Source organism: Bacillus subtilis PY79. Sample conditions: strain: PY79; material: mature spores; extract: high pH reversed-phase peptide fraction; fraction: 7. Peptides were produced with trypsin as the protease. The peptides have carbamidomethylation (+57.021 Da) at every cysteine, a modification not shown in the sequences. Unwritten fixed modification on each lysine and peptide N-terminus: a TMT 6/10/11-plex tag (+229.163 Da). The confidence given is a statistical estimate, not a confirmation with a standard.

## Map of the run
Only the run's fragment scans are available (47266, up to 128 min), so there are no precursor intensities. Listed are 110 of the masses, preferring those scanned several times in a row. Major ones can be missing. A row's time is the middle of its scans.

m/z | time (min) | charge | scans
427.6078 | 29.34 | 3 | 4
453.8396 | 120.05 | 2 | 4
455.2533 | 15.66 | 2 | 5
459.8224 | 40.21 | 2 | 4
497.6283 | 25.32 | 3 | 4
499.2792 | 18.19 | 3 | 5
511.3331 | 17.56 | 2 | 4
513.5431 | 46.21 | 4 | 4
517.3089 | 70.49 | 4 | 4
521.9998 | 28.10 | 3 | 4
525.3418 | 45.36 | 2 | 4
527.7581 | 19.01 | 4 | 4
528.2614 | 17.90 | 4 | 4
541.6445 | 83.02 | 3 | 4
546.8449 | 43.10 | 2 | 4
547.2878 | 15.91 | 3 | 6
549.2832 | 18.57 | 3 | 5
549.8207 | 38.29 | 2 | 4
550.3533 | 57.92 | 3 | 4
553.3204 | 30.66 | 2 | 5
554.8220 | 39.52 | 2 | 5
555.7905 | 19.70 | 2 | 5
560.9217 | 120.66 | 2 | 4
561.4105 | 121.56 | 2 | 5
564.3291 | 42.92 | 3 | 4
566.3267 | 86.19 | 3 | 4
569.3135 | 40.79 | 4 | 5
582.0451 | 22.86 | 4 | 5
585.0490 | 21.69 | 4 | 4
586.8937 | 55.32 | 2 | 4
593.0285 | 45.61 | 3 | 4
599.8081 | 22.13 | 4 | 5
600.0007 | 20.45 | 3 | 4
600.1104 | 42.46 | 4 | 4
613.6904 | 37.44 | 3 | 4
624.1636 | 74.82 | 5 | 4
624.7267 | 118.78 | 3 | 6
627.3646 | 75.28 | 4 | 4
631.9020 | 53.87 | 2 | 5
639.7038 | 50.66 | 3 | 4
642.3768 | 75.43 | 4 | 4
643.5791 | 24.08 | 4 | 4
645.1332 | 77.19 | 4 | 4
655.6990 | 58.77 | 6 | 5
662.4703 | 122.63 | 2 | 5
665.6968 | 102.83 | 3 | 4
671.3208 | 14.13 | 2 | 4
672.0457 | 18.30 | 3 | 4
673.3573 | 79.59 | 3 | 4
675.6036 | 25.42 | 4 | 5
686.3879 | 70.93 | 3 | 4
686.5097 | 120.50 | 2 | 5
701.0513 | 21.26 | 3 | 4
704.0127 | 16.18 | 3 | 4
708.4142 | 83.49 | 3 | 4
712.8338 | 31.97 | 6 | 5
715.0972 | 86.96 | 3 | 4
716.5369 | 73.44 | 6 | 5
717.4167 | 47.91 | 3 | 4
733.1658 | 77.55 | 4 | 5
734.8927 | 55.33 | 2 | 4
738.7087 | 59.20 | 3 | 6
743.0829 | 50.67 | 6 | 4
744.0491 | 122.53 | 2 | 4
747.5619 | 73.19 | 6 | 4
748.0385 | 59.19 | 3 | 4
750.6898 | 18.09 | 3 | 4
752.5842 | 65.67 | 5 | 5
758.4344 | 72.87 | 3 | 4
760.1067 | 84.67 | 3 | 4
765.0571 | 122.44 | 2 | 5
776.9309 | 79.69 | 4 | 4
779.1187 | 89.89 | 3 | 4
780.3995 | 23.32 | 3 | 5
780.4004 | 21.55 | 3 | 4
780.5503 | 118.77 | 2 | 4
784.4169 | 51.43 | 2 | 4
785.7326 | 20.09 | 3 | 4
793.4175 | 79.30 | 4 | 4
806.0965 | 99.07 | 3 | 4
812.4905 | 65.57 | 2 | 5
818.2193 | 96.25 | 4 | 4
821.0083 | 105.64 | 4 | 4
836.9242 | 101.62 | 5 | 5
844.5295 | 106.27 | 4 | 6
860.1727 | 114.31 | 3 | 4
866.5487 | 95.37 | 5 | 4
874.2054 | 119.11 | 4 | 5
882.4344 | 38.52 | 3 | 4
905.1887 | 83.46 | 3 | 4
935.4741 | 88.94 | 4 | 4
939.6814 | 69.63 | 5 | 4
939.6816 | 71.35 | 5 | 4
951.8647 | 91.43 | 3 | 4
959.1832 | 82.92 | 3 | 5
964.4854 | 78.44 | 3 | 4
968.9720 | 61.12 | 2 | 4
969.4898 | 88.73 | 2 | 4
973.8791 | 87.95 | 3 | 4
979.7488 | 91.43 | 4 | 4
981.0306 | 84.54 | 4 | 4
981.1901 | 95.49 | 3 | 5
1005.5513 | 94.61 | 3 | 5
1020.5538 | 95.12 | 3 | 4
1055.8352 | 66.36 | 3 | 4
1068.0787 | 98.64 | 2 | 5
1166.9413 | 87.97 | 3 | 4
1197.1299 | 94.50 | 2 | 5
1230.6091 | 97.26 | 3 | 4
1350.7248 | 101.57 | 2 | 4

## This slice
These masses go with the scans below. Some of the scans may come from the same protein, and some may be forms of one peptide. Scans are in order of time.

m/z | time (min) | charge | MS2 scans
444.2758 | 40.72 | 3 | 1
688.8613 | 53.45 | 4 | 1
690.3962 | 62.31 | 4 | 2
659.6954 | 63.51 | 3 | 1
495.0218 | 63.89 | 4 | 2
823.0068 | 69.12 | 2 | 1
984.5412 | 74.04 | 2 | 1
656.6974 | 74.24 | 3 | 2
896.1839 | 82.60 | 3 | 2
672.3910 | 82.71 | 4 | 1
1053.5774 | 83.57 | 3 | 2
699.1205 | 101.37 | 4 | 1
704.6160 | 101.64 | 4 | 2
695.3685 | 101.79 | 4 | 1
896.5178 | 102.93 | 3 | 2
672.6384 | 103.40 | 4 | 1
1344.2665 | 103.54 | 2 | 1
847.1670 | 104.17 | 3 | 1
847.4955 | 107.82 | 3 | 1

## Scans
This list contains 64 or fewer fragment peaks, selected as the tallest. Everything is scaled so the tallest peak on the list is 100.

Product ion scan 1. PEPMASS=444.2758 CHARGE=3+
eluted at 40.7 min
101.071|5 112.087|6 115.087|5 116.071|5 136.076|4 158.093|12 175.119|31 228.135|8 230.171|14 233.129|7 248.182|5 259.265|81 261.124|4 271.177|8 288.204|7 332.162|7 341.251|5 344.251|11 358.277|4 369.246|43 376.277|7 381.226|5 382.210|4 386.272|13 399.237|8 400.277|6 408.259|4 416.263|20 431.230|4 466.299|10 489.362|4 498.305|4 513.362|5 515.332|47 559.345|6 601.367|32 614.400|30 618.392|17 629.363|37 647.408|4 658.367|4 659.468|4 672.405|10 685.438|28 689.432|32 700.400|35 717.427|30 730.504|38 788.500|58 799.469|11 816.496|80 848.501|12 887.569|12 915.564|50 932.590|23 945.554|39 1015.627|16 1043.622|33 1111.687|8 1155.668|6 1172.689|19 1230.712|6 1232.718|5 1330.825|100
Marked peaks:
175.119  y1
288.204  y2
416.263  y3
515.332  y4
614.400  y5
685.438  y6
848.501  y7
945.554  y8
386.272  b1
717.427  b4
816.496  b5
915.564  b6
1043.622  b7
158.093  y1-NH3
271.177  y2-NH3
399.237  y3-NH3
498.305  y4-NH3
466.299  b2-NH3
629.363  b3-NH3
700.400  b4-NH3
799.469  b5-NH3
358.277  a1
618.392  a3
689.432  a4
788.500  a5
887.569  a6
1015.627  a7
1330.825  precursor
228.135  internal VQ
233.129  internal PY-CO
261.124  internal PY
332.162  internal PYA
431.230  internal PYAV
101.071  Imm-Q
112.087  Imm-R-NH3
136.076  Imm-Y
230.171  intact tag
Hits:
  RPYAVVQLR - confident
From: Methylenetetrahydrofolate--tRNA-(uracil-5-)-methyltransferase TrmFO (trmFO, P39815)

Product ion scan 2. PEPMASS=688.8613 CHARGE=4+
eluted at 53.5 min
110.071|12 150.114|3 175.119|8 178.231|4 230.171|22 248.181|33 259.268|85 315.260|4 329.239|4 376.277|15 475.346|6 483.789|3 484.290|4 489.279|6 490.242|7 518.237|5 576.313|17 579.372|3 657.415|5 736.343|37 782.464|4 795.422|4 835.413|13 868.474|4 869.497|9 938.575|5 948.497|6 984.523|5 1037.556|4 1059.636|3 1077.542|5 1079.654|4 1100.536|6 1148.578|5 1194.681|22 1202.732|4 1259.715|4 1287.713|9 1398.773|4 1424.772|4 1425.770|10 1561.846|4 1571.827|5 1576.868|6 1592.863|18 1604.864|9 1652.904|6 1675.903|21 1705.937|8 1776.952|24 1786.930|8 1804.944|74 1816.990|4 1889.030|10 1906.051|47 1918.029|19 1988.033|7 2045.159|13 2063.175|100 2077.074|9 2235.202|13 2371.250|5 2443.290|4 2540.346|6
Marked peaks:
175.119  y1
489.279  y4
576.313  y5
736.343  y6
835.413  y7
948.497  y8
1077.542  y9
1148.578  y10
1652.904  y12
1100.536  b8
1604.864  b10
1675.903  b11
1804.944  b12
1918.029  b13
1988.033  y15-H2O
1786.930  b12-H2O
1576.868  a10
1776.952  a12
110.071  Imm-H
230.171  intact tag
Hits:
  Q[Ammonia-loss]TPAHHTDKFAELVCSNSLR - unlikely
From: Methylenetetrahydrofolate--tRNA-(uracil-5-)-methyltransferase TrmFO (trmFO, P39815), if the peptide is right

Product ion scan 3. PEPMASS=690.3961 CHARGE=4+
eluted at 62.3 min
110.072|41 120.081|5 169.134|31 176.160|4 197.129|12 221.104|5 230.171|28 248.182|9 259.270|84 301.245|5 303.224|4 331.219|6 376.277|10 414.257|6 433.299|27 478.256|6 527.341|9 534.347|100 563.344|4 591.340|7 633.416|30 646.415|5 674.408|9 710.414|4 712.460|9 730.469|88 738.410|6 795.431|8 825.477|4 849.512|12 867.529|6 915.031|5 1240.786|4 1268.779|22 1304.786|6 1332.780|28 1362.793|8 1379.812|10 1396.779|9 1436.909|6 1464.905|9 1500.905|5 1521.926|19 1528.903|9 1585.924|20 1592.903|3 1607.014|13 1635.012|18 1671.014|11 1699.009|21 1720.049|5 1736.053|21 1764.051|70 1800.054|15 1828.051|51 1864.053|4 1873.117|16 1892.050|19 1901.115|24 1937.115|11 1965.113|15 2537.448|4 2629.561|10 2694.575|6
Marked peaks:
376.277  y1
433.299  y2
534.347  y3
633.416  y4
730.469  y5
867.529  y6
1362.793  y11
1720.049  y12
331.219  b1
478.256  b2
591.340  b3
738.410  b4
795.431  b5
1396.779  b8
1592.903  b10
1892.050  b13
712.460  y5-H2O
849.512  y6-H2O
414.257  b2-CH4SO
527.341  b3-CH4SO
674.408  b4-CH4SO
1332.780  b8-CH4SO
1528.903  b10-CH4SO
1585.924  b11-CH4SO
1699.009  b12-CH4SO
1828.051  b13-CH4SO
1965.113  b14-CH4SO
303.224  a1
563.344  a3
710.414  a4
1864.053  a13
110.072  Imm-H
120.081  Imm-F
230.171  intact tag
Hits:
  TM[Oxidation]LFGPM[Oxidation]KPVGLEHPVTGK - confident
From: Methylenetetrahydrofolate--tRNA-(uracil-5-)-methyltransferase TrmFO (trmFO, P39815)

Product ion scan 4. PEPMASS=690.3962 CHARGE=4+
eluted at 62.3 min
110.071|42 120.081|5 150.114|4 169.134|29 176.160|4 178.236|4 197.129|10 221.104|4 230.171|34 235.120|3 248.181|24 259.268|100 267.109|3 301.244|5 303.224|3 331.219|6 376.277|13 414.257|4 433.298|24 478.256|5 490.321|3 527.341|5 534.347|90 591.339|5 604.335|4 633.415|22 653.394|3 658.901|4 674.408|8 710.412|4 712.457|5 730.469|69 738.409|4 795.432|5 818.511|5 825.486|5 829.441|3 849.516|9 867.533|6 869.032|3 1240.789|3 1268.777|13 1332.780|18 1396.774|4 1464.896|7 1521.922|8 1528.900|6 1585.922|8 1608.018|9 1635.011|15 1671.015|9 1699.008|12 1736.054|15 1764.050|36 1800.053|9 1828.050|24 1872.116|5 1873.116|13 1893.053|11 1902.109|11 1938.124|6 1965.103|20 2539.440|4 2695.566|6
Same precursor as scan 3 and at about the same time. Recurring here: that scan's b5, b8, y1, y2, y3, y4, y5 and y6.
Marked peaks:
376.277  y1
433.298  y2
534.347  y3
633.415  y4
730.469  y5
867.533  y6
331.219  b1
478.256  b2
591.339  b3
738.409  b4
795.432  b5
1396.774  b8
712.457  y5-H2O
849.516  y6-H2O
414.257  b2-CH4SO
527.341  b3-CH4SO
674.408  b4-CH4SO
1332.780  b8-CH4SO
1528.900  b10-CH4SO
1585.922  b11-CH4SO
1699.008  b12-CH4SO
1828.050  b13-CH4SO
1965.103  b14-CH4SO
303.224  a1
710.412  a4
110.071  Imm-H
120.081  Imm-F
230.171  intact tag
Hits:
  TM[Oxidation]LFGPM[Oxidation]KPVGLEHPVTGK - confident
From: Methylenetetrahydrofolate--tRNA-(uracil-5-)-methyltransferase TrmFO (trmFO, P39815)

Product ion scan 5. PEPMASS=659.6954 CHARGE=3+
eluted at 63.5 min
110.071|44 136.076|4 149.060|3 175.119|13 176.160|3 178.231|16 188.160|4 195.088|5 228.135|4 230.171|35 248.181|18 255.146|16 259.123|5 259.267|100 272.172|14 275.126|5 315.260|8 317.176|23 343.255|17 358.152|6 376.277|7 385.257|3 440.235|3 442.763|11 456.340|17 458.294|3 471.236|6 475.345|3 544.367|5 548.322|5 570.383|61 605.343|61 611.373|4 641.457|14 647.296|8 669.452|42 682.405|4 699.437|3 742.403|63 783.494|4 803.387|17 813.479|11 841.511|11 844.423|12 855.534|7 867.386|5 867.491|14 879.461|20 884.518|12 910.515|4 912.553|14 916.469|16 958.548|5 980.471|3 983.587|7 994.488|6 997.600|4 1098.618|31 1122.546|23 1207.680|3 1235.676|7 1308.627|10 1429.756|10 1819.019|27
Marked peaks:
175.119  y1
272.172  y2
385.257  y3
548.322  y4
605.343  y5
742.403  y6
879.461  y7
440.235  y7²⁺
994.488  y8
1122.546  y10
1308.627  y11
343.255  b1
456.340  b2
570.383  b3
669.452  b4
855.534  b5
912.553  b6
983.587  b7
1098.618  b8
1235.676  b9
1429.756  b11
255.146  y2-NH3
315.260  a1
641.457  a4
1207.680  a9
195.088  internal HG
228.135  internal IN
275.126  internal HH
358.152  internal HGY
471.236  internal HGYI
110.071  Imm-H
136.076  Imm-Y
230.171  intact tag
Hits:
  LINVWGADHHGYIPR - confident
From: Arginine--tRNA ligase (argS, P46906)

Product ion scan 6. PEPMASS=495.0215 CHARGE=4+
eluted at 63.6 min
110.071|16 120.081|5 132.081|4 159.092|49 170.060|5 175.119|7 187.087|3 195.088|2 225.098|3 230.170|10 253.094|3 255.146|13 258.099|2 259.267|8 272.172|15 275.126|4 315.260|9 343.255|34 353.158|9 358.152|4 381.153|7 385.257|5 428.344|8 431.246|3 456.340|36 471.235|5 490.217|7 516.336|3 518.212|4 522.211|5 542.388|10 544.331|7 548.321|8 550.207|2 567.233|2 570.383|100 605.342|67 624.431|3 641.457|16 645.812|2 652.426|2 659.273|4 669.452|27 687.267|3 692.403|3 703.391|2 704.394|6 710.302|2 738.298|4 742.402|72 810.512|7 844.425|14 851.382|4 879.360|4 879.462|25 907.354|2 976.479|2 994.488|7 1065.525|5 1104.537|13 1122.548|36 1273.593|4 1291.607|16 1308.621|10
Same neutral mass as scan 5, in a different charge state and at about the same time. Recurring here: that scan's y3, y4, y5, y6, y7, y8, y10 and y11.
Marked peaks:
175.119  y1
272.172  y2
385.257  y3
548.321  y4
605.342  y5
742.402  y6
879.462  y7
994.488  y8
1065.525  y9
1122.548  y10
1308.621  y11
343.255  b1
456.340  b2
570.383  b3
669.452  b4
255.146  y2-NH3
976.479  y8-H2O
1104.537  y10-H2O
1291.607  y11-NH3
645.812  y11-H2O²⁺
652.426  b4-NH3
315.260  a1
428.344  a2
542.388  a3
641.457  a4
195.088  internal HG
225.098  internal DH-CO
253.094  internal DH
275.126  internal HH
358.152  internal HGY
381.153  internal GADH
471.235  internal HGYI
110.071  Imm-H
159.092  Imm-W
230.170  intact tag
Hits:
  LINVWGADHHGYIPR - confident
From: Arginine--tRNA ligase (argS, P46906)

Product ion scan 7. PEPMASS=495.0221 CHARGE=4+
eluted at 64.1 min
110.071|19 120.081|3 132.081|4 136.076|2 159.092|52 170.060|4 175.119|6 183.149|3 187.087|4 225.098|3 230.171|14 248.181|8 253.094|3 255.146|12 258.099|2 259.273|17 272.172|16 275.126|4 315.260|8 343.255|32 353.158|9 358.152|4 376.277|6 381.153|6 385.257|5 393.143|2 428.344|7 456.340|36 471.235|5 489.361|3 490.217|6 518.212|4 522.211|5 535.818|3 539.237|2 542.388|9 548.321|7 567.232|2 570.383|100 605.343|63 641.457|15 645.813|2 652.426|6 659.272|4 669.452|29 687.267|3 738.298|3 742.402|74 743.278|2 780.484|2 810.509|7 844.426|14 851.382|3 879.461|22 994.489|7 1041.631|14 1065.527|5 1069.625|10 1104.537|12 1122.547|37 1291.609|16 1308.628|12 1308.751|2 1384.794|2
Same precursor as scan 6. Shared peaks include that scan's y4, y5, y6, y7, y8, y9, y10 and y11.
Marked peaks:
175.119  y1
272.172  y2
385.257  y3
548.321  y4
605.343  y5
742.402  y6
879.461  y7
994.489  y8
1065.527  y9
1122.547  y10
1308.628  y11
343.255  b1
456.340  b2
570.383  b3
669.452  b4
255.146  y2-NH3
1104.537  y10-H2O
1291.609  y11-NH3
645.813  y11-H2O²⁺
652.426  b4-NH3
315.260  a1
428.344  a2
542.388  a3
641.457  a4
225.098  internal DH-CO
253.094  internal DH
275.126  internal HH
358.152  internal HGY
381.153  internal GADH
471.235  internal HGYI
110.071  Imm-H
136.076  Imm-Y
159.092  Imm-W
230.171  intact tag
Hits:
  LINVWGADHHGYIPR - confident
From: Arginine--tRNA ligase (argS, P46906)

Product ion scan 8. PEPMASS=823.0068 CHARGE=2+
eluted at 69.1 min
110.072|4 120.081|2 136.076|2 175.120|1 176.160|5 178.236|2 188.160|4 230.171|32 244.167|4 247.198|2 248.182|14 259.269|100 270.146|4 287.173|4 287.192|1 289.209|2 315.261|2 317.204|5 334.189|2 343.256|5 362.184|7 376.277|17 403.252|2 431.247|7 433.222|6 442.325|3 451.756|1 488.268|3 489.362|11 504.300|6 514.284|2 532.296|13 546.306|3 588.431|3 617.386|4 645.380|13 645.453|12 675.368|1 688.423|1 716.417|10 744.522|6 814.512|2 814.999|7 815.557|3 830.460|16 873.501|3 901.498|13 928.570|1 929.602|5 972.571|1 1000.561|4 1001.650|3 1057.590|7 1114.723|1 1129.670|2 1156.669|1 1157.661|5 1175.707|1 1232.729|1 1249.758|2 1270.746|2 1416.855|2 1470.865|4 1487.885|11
Marked peaks:
376.277  y1
489.362  y2
588.431  y3
645.453  y4
744.522  y5
815.557  y6
929.602  y7
317.204  b1
431.247  b2
532.296  b3
645.380  b4
716.417  b5
830.460  b6
901.498  b7
1000.561  b8
1057.590  b9
514.284  b3-H2O
289.209  a1
403.252  a2
504.300  a3
617.386  a4
688.423  a5
873.501  a7
972.571  a8
230.171  intact tag
Hits:
  SNTLANAVGVLK - confident
From: Methylenetetrahydrofolate--tRNA-(uracil-5-)-methyltransferase TrmFO (trmFO, P39815)

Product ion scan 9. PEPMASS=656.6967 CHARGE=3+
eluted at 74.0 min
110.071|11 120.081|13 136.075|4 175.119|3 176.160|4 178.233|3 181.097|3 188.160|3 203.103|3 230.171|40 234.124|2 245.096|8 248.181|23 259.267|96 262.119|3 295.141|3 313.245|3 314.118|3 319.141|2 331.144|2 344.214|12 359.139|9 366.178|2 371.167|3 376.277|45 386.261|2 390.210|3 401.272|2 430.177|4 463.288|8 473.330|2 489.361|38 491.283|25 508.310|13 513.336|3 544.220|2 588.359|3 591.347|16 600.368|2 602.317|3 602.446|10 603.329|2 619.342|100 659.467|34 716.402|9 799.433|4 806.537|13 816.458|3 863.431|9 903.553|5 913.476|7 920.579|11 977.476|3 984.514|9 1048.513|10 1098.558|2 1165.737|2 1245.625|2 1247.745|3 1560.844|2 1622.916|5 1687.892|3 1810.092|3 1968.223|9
Marked peaks:
376.277  y1
489.361  y2
602.446  y3
659.467  y4
806.537  y5
920.579  y6
344.214  b1
491.283  b2
619.342  b3
716.402  b4
863.431  b5
977.476  b6
1048.513  b7
903.553  y6-NH3
602.317  b3-NH3
799.433  b5-CH4SO
913.476  b6-CH4SO
984.514  b7-CH4SO
1098.558  b8-CH4SO
1245.625  b9-CH4SO
463.288  a2
591.347  a3
234.124  internal NF-CO
245.096  internal PM[Oxidation]
262.119  internal NF
319.141  internal NFG
359.139  internal PM[Oxidation]N
430.177  internal PM[Oxidation]NA
544.220  internal PM[Oxidation]NAN
120.081  Imm-F
230.171  intact tag
Hits:
  NFQPM[Oxidation]NANFGLLK - confident
From: Methylenetetrahydrofolate--tRNA-(uracil-5-)-methyltransferase TrmFO (trmFO, P39815)

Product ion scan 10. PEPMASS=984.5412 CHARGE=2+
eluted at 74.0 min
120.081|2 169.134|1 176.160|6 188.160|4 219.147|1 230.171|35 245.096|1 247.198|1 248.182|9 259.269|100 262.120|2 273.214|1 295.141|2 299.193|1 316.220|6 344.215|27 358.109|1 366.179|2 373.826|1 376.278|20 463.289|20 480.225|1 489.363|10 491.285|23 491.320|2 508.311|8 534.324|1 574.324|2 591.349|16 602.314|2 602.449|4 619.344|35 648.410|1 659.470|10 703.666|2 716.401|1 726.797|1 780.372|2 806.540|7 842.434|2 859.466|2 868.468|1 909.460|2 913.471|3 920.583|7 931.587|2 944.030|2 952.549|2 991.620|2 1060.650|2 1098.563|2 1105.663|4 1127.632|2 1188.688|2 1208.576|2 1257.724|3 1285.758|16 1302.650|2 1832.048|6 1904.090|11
The same neutral mass as scan 9, at another charge and at about the same time. Recurring here: scan 9's b3, b4, y1, y2, y3, y4, y5 and y6.
Marked peaks:
376.278  y1
489.363  y2
602.449  y3
659.470  y4
806.540  y5
920.583  y6
991.620  y7
1105.663  y8
344.215  b1
491.285  b2
619.344  b3
716.401  b4
1285.758  y10-CH4SO
602.314  b3-NH3
1098.563  b8-CH4SO
1302.650  b10-CH4SO
316.220  a1
463.289  a2
591.349  a3
952.549  precursor-CH4SO²⁺
245.096  internal PM[Oxidation]
262.120  internal NF
120.081  Imm-F
230.171  intact tag
Hits:
  NFQPM[Oxidation]NANFGLLK - confident
From: Methylenetetrahydrofolate--tRNA-(uracil-5-)-methyltransferase TrmFO (trmFO, P39815)

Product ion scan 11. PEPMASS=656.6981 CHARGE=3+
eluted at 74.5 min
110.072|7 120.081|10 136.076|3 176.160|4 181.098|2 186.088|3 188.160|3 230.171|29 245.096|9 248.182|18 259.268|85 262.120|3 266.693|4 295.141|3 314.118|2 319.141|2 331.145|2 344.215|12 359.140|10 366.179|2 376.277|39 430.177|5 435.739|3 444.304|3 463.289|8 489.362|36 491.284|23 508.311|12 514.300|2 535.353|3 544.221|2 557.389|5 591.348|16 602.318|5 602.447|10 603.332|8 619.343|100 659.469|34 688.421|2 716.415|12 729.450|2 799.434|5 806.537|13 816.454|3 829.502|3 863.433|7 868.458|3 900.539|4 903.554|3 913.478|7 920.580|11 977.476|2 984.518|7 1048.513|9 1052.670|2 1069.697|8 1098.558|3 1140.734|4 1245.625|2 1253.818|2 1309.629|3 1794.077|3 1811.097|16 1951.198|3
The same precursor as scan 9. The peaks in common include that scan's b6, b7, y1, y2, y3, y4, y5 and y6.
Marked peaks:
376.277  y1
489.362  y2
602.447  y3
659.469  y4
806.537  y5
920.580  y6
344.215  b1
491.284  b2
619.343  b3
863.433  b5
977.476  b6
1048.513  b7
1309.629  b9
903.554  y6-NH3
602.318  b3-NH3
799.434  b5-CH4SO
913.478  b6-CH4SO
984.518  b7-CH4SO
1098.558  b8-CH4SO
1245.625  b9-CH4SO
463.289  a2
591.348  a3
186.088  internal NA
245.096  internal PM[Oxidation]
262.120  internal NF
319.141  internal NFG
359.140  internal PM[Oxidation]N
430.177  internal PM[Oxidation]NA
544.221  internal PM[Oxidation]NAN
120.081  Imm-F
230.171  intact tag
Hits:
  NFQPM[Oxidation]NANFGLLK - confident
From: Methylenetetrahydrofolate--tRNA-(uracil-5-)-methyltransferase TrmFO (trmFO, P39815)

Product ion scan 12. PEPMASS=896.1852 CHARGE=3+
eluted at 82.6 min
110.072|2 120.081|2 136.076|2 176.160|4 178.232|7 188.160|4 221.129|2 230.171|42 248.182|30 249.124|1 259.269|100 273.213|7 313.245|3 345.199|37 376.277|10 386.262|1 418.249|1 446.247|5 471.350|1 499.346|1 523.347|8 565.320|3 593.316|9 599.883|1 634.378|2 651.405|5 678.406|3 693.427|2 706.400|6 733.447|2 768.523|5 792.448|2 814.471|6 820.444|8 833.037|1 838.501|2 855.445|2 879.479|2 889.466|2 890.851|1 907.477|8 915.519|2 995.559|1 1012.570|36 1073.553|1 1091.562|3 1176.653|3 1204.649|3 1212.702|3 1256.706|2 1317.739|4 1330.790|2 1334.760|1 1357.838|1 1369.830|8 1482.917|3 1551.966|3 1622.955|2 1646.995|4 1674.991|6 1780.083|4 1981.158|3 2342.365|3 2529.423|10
Marked peaks:
376.277  y1
523.347  y2
651.405  y3
814.471  y4
915.519  y5
1012.570  y6
1369.830  y7
1482.917  y8
1780.083  y11
1981.158  y13
2342.365  y16
345.199  b1
446.247  b2
593.316  b3
706.400  b4
820.444  b5
907.477  b6
1091.562  b8
1204.649  b9
1317.739  b10
1674.991  b11
634.378  y3-NH3
733.447  y8-NH3²⁺
889.466  b6-H2O
1073.553  b8-H2O
418.249  a2
565.320  a3
678.406  a4
792.448  a5
879.479  a6
1176.653  a9
1646.995  a11
221.129  internal TF-CO
249.124  internal TF
471.350  internal LK
768.523  internal PSLLK
120.081  Imm-F
136.076  Imm-Y
230.171  intact tag
Hits:
  N[Deamidated]TFINSPSLLKPTYQFK - confident
From: Methylenetetrahydrofolate--tRNA-(uracil-5-)-methyltransferase TrmFO (trmFO, P39815)

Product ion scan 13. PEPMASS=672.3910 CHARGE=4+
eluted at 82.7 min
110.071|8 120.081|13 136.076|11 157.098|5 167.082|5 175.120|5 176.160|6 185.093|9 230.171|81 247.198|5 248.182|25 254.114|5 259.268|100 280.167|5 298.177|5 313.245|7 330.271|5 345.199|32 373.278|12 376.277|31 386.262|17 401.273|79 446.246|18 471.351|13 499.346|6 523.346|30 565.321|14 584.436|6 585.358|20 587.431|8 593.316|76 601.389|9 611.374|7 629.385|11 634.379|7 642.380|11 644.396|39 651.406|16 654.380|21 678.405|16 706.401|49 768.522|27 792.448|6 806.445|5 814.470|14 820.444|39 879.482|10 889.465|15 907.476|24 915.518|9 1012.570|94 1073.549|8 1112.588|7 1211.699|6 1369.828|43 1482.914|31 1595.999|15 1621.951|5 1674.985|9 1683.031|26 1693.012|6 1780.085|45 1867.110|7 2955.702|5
Same neutral mass as scan 12, at another charge and at about the same time. The peaks in common include that scan's y2, y3, y4, y5, y6, y7, y8 and y11.
Marked peaks:
376.277  y1
523.346  y2
651.406  y3
814.470  y4
915.518  y5
1012.570  y6
1369.828  y7
1482.914  y8
1595.999  y9
1683.031  y10
1780.085  y11
1867.110  y12
345.199  b1
446.246  b2
593.316  b3
706.401  b4
820.444  b5
907.476  b6
1674.985  b11
634.379  y3-NH3
889.465  b6-H2O
1073.549  b8-H2O
565.321  a3
678.405  a4
792.448  a5
879.482  a6
157.098  internal SP-CO
167.082  internal SP-H2O
185.093  internal SP
280.167  internal PSL-H2O
298.177  internal PSL
471.351  internal LK
584.436  internal LLK
768.522  internal PSLLK
120.081  Imm-F
136.076  Imm-Y
230.171  intact tag
Hits:
  N[Deamidated]TFINSPSLLKPTYQFK - confident
From: Methylenetetrahydrofolate--tRNA-(uracil-5-)-methyltransferase TrmFO (trmFO, P39815)

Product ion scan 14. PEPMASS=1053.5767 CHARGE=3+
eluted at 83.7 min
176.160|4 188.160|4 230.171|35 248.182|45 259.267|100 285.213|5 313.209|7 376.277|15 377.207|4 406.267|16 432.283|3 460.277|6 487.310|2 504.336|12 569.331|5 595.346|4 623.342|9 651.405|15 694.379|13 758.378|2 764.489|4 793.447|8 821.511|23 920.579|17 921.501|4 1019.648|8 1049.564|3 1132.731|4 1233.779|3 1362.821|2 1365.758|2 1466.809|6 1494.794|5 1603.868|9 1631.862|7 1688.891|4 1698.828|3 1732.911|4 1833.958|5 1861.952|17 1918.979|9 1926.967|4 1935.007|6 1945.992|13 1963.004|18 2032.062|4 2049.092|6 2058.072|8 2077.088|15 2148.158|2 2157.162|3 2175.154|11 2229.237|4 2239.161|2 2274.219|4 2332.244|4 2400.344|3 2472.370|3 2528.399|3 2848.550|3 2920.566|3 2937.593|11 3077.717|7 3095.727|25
Marked peaks:
376.277  y1
487.310  y2-H2O
230.171  intact tag
Hits:
  QSTADRLLTHFARLLEEAAVDSEK - unlikely
  GFDKLIN[Deamidated]VWGADHHGYIPRM[Oxidation]K - unlikely
  GFDKLINVWGADHHGYIPRM[Oxidation]K selected as M+1 - unlikely

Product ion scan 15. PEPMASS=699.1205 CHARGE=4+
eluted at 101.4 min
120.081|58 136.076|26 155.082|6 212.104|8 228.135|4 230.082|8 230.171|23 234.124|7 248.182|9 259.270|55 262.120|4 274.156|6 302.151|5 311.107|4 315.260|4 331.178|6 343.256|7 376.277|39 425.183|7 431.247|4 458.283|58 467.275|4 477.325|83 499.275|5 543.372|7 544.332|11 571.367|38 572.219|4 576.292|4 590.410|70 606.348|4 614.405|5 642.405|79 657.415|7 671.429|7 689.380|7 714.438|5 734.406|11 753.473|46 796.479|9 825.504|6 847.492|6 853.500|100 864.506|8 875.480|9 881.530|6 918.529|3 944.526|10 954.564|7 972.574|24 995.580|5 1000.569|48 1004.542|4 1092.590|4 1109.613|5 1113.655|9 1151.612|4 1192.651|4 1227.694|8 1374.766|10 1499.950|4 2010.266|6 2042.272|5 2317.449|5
Marked peaks:
376.277  y1
477.325  y2
590.410  y3
753.473  y4
881.530  y5
995.580  y6
1109.613  y7
343.256  b1
458.283  b2
571.367  b3
642.405  b4
796.479  b6
853.500  b7
1000.569  b8
1113.655  b9
1227.694  b10
1374.766  b11
864.506  y5-NH3
1092.590  y7-NH3
1192.651  y8-CH4SO
315.260  a1
543.372  a3
614.405  a4
825.504  a7
972.574  a8
155.082  internal GP
212.104  internal GPG
228.135  internal IN
234.124  internal NF-CO
262.120  internal NF
302.151  internal PGF
311.107  internal YM[Oxidation]
425.183  internal NFY
572.219  internal NFYM[Oxidation]
120.081  Imm-F
136.076  Imm-Y
230.171  intact tag
Hits:
  LDIAGPGFINFYM[Oxidation]NNQYLTK - confident
From: Arginine--tRNA ligase (argS, P46906)

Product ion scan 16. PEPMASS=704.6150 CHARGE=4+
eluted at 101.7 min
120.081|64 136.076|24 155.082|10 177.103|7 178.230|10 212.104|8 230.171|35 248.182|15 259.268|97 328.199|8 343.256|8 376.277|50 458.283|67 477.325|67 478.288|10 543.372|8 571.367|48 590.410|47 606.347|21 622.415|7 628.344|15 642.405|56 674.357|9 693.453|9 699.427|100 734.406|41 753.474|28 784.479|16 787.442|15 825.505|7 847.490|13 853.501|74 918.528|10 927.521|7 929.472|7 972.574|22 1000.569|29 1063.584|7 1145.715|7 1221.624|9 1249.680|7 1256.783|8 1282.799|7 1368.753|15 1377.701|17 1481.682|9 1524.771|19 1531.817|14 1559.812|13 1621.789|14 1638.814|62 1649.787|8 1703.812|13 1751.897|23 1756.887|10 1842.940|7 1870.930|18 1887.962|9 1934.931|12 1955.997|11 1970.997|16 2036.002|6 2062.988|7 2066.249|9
Marked peaks: -
Hits: no peptide assigned

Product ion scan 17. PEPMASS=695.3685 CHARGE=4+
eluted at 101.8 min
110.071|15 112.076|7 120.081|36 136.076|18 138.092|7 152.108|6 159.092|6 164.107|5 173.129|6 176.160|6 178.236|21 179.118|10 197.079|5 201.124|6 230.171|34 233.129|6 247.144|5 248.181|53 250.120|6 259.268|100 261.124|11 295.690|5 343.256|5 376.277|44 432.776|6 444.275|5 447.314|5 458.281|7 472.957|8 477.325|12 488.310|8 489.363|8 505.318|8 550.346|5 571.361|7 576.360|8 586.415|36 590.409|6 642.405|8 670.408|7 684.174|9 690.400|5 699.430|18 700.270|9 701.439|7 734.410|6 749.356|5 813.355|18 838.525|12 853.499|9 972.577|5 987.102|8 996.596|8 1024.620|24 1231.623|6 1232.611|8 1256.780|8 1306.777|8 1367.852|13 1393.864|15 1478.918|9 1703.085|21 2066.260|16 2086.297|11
Marked peaks:
376.277  y1
477.325  y2
590.409  y3
343.256  b1
458.281  b2
571.361  b3
642.405  b4
699.430  b5
853.499  b7
120.081  Imm-F
136.076  Imm-Y
230.171  intact tag
Hits:
  LDIAGPGFIN[Deamidated]FYMNNQYLTK - unlikely
  LDIAGPGFINFYMNN[Deamidated]QYLTK - unlikely
  LDIAGPGFINFYMN[Deamidated]NQYLTK - unlikely
  LDIAGPGFINFYMNNQ[Deamidated]YLTK - unlikely
From: Arginine--tRNA ligase (argS, P46906)

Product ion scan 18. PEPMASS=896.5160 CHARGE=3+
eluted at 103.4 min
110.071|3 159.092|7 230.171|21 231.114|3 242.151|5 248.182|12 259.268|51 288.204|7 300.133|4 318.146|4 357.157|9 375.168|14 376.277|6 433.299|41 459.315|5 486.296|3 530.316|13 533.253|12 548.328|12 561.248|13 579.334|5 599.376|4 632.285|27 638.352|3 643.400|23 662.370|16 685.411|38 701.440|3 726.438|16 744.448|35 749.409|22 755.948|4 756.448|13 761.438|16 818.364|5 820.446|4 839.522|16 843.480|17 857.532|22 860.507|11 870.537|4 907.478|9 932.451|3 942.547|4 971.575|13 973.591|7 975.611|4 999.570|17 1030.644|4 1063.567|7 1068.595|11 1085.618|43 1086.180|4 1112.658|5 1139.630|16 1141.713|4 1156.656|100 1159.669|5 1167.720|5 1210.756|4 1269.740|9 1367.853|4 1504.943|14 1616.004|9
Marked peaks:
749.409  y4
820.446  y5
907.478  y6
1063.567  y8
530.316  b3
643.400  b4
744.448  b5
857.532  b6
971.575  b7
1085.618  b8
1156.656  b9
1269.740  b10
459.315  y2-CH4SO
685.411  y4-CH4SO
756.448  y5-CH4SO
843.480  y6-CH4SO
942.547  y7-CH4SO
999.570  y8-CH4SO
1112.658  y9-CH4SO
726.438  b5-H2O
839.522  b6-H2O
1068.595  b8-NH3
1139.630  b9-NH3
242.151  internal QI
300.133  internal NNA
230.171  intact tag
Hits:
  ATQITLNNALQLIGVSAPEKM[Oxidation] selected as M+1 - likely
  ATQITLNNALQLIGVSAP[Oxidation]EKM selected as M+1 - unlikely
The site of the modification is ambiguous.
From: Arginine--tRNA ligase (argS, P46906)

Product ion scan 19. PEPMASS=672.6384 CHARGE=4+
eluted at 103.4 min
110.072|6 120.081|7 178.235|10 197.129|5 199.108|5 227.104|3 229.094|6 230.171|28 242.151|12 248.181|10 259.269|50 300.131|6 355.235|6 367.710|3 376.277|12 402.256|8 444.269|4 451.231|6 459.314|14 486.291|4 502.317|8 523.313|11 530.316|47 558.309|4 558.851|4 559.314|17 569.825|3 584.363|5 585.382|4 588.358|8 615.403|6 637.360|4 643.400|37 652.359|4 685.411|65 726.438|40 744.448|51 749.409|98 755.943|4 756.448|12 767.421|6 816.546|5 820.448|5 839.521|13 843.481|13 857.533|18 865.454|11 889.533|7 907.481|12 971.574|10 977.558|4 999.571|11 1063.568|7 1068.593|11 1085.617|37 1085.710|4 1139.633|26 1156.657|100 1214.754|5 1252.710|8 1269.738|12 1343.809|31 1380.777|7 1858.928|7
Marked peaks:
523.313  y2
652.359  y3
749.409  y4
820.448  y5
907.481  y6
1063.568  y8
402.256  b2
530.316  b3
643.400  b4
744.448  b5
857.533  b6
971.574  b7
1085.617  b8
1156.657  b9
1269.738  b10
459.314  y2-CH4SO
588.358  y3-CH4SO
685.411  y4-CH4SO
756.448  y5-CH4SO
843.481  y6-CH4SO
999.571  y8-CH4SO
726.438  b5-H2O
839.521  b6-H2O
1068.593  b8-NH3
1139.633  b9-NH3
1252.710  b10-NH3
1380.777  b11-NH3
502.317  a3
615.403  a4
199.108  internal PE-CO
227.104  internal PE
229.094  internal NN
242.151  internal QI
300.131  internal NNA
355.235  internal LQL
584.363  internal PEK
230.171  intact tag
Hits:
  ATQITLNNALQLIGVSAPEKM[Oxidation] selected as M+1 - confident
From: Arginine--tRNA ligase (argS, P46906)

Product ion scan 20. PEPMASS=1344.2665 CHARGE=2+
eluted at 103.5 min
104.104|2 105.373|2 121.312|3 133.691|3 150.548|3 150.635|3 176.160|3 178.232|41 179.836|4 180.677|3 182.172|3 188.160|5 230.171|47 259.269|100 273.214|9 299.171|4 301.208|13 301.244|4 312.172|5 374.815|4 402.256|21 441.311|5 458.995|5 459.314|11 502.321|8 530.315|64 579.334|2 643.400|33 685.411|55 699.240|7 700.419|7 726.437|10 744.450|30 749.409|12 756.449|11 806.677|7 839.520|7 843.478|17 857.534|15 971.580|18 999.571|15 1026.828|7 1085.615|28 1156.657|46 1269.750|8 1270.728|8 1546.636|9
Marked peaks:
749.409  y4
301.208  b1
402.256  b2
530.315  b3
643.400  b4
744.450  b5
857.534  b6
971.580  b7
1085.615  b8
1156.657  b9
1269.750  b10
726.437  b5-H2O
839.520  b6-H2O
273.214  a1
502.321  a3
299.171  internal NAL
230.171  intact tag
Hits:
  ATQITLNNALQLIGVSAP[Oxidation]EKM selected as M+1 - probable
  ATQITLNNALQLIGVSAPEKM[Oxidation] selected as M+1 - unlikely
The site of the modification is ambiguous.
From: Arginine--tRNA ligase (argS, P46906)

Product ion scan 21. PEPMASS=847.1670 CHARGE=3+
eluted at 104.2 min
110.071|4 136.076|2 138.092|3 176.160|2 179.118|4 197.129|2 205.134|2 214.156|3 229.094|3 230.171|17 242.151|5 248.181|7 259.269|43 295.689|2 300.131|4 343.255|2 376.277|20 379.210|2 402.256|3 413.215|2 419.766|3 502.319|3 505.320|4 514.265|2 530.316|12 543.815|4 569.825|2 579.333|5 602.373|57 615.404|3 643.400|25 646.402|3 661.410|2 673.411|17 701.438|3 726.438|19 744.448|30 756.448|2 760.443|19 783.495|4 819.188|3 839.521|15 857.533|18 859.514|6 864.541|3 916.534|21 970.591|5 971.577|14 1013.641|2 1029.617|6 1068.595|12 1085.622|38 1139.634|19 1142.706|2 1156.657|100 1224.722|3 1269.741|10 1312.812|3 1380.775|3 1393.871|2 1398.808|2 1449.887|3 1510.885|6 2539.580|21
Marked peaks:
376.277  y1
505.320  y2
602.373  y3
673.411  y4
760.443  y5
859.514  y6
916.534  y7
1029.617  y8
1142.706  y9
402.256  b2
530.316  b3
643.400  b4
744.448  b5
857.533  b6
971.577  b7
1085.622  b8
1156.657  b9
1269.741  b10
1510.885  b12
726.438  b5-H2O
839.521  b6-H2O
1068.595  b8-NH3
1139.634  b9-NH3
1380.775  b11-NH3
502.319  a3
615.404  a4
214.156  internal QI-CO
229.094  internal NN
242.151  internal QI
300.131  internal NNA
413.215  internal LNNA
230.171  intact tag
Hits:
  ATQITLNNALQLIGVSAPEK - confident
From: Arginine--tRNA ligase (argS, P46906)

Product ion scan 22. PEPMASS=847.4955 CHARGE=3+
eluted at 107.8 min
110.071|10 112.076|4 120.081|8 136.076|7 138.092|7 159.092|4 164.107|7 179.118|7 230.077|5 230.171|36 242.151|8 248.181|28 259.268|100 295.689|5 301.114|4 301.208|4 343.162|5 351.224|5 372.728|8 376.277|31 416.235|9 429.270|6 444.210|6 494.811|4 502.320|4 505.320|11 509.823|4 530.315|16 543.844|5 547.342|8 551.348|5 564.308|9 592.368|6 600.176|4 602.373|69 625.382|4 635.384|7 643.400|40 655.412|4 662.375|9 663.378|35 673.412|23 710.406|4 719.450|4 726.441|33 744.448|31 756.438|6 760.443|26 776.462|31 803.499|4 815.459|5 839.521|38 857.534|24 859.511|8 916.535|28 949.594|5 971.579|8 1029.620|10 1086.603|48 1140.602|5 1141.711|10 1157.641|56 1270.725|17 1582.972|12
Relative to scan 21, this peptide measures about 0.99 Da heavier. Shared peaks include scan 21's y1, y2, y3, y4, y5, y6, y7 and y8. Shifted by that mass: scan 21's b8 to 1086.603, b9 to 1157.641, b10 to 1270.725.
Marked peaks:
376.277  y1
505.320  y2
602.373  y3
673.412  y4
760.443  y5
859.511  y6
916.535  y7
1029.620  y8
301.208  b1
530.315  b3
643.400  b4
744.448  b5
857.534  b6
971.579  b7
1086.603  b8
1157.641  b9
1270.725  b10
726.441  b5-H2O
839.521  b6-H2O
502.320  a3
230.077  internal NN[Deamidated]
242.151  internal QI
301.114  internal NN[Deamidated]A
343.162  internal LNN[Deamidated]
444.210  internal TLNN[Deamidated]
230.171  intact tag
Hits:
  ATQITLNN[Deamidated]ALQLIGVSAPEK - probable
From: Arginine--tRNA ligase (argS, P46906)

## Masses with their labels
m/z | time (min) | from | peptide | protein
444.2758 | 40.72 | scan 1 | RPYAVVQLR | trmFO
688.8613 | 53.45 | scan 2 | Q[Ammonia-loss]TPAHHTDKFAELVCSNSLR (only a guess) | trmFO, if the peptide is right
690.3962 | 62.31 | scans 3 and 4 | TM[Oxidation]LFGPM[Oxidation]KPVGLEHPVTGK | trmFO
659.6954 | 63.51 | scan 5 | LINVWGADHHGYIPR | argS
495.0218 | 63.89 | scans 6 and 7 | LINVWGADHHGYIPR | argS
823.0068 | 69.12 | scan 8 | SNTLANAVGVLK | trmFO
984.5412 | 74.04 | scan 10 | NFQPM[Oxidation]NANFGLLK | trmFO
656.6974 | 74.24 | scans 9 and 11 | NFQPM[Oxidation]NANFGLLK | trmFO
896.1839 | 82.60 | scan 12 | N[Deamidated]TFINSPSLLKPTYQFK | trmFO
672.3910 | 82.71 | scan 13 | N[Deamidated]TFINSPSLLKPTYQFK | trmFO
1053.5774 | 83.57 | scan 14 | QSTADRLLTHFARLLEEAAVDSEK (only a guess) | -
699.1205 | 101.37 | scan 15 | LDIAGPGFINFYM[Oxidation]NNQYLTK | argS
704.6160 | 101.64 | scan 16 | unlabelled | -
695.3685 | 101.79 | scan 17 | LDIAGPGFIN[Deamidated]FYMNNQYLTK (uncertain) | argS
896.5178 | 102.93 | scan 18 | ATQITLNNALQLIGVSAPEKM[Oxidation] selected as M+1 (site uncertain) | argS
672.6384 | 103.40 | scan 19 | ATQITLNNALQLIGVSAPEKM[Oxidation] selected as M+1 | argS
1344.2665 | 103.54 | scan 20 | ATQITLNNALQLIGVSAP[Oxidation]EKM selected as M+1 (site uncertain) | argS
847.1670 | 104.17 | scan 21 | ATQITLNNALQLIGVSAPEK | argS
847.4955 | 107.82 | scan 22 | ATQITLNN[Deamidated]ALQLIGVSAPEK | argS

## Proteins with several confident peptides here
- Scans 1, 3, 4, 8, 9, 10, 11, 12 and 13: 5 peptides of Methylenetetrahydrofolate--tRNA-(uracil-5-)-methyltransferase TrmFO (trmFO, P39815). These scans cover residues 59-70, 239-266, 313-329 and 392-404 of its 435 residues. Scan 2 may belong here too.
- Scans 5, 6, 7, 15, 17, 18, 19, 20, 21 and 22: 4 peptides of Arginine--tRNA ligase (argS, P46906). These scans cover residues 83-102, 335-349 and 536-556 of its 556 residues.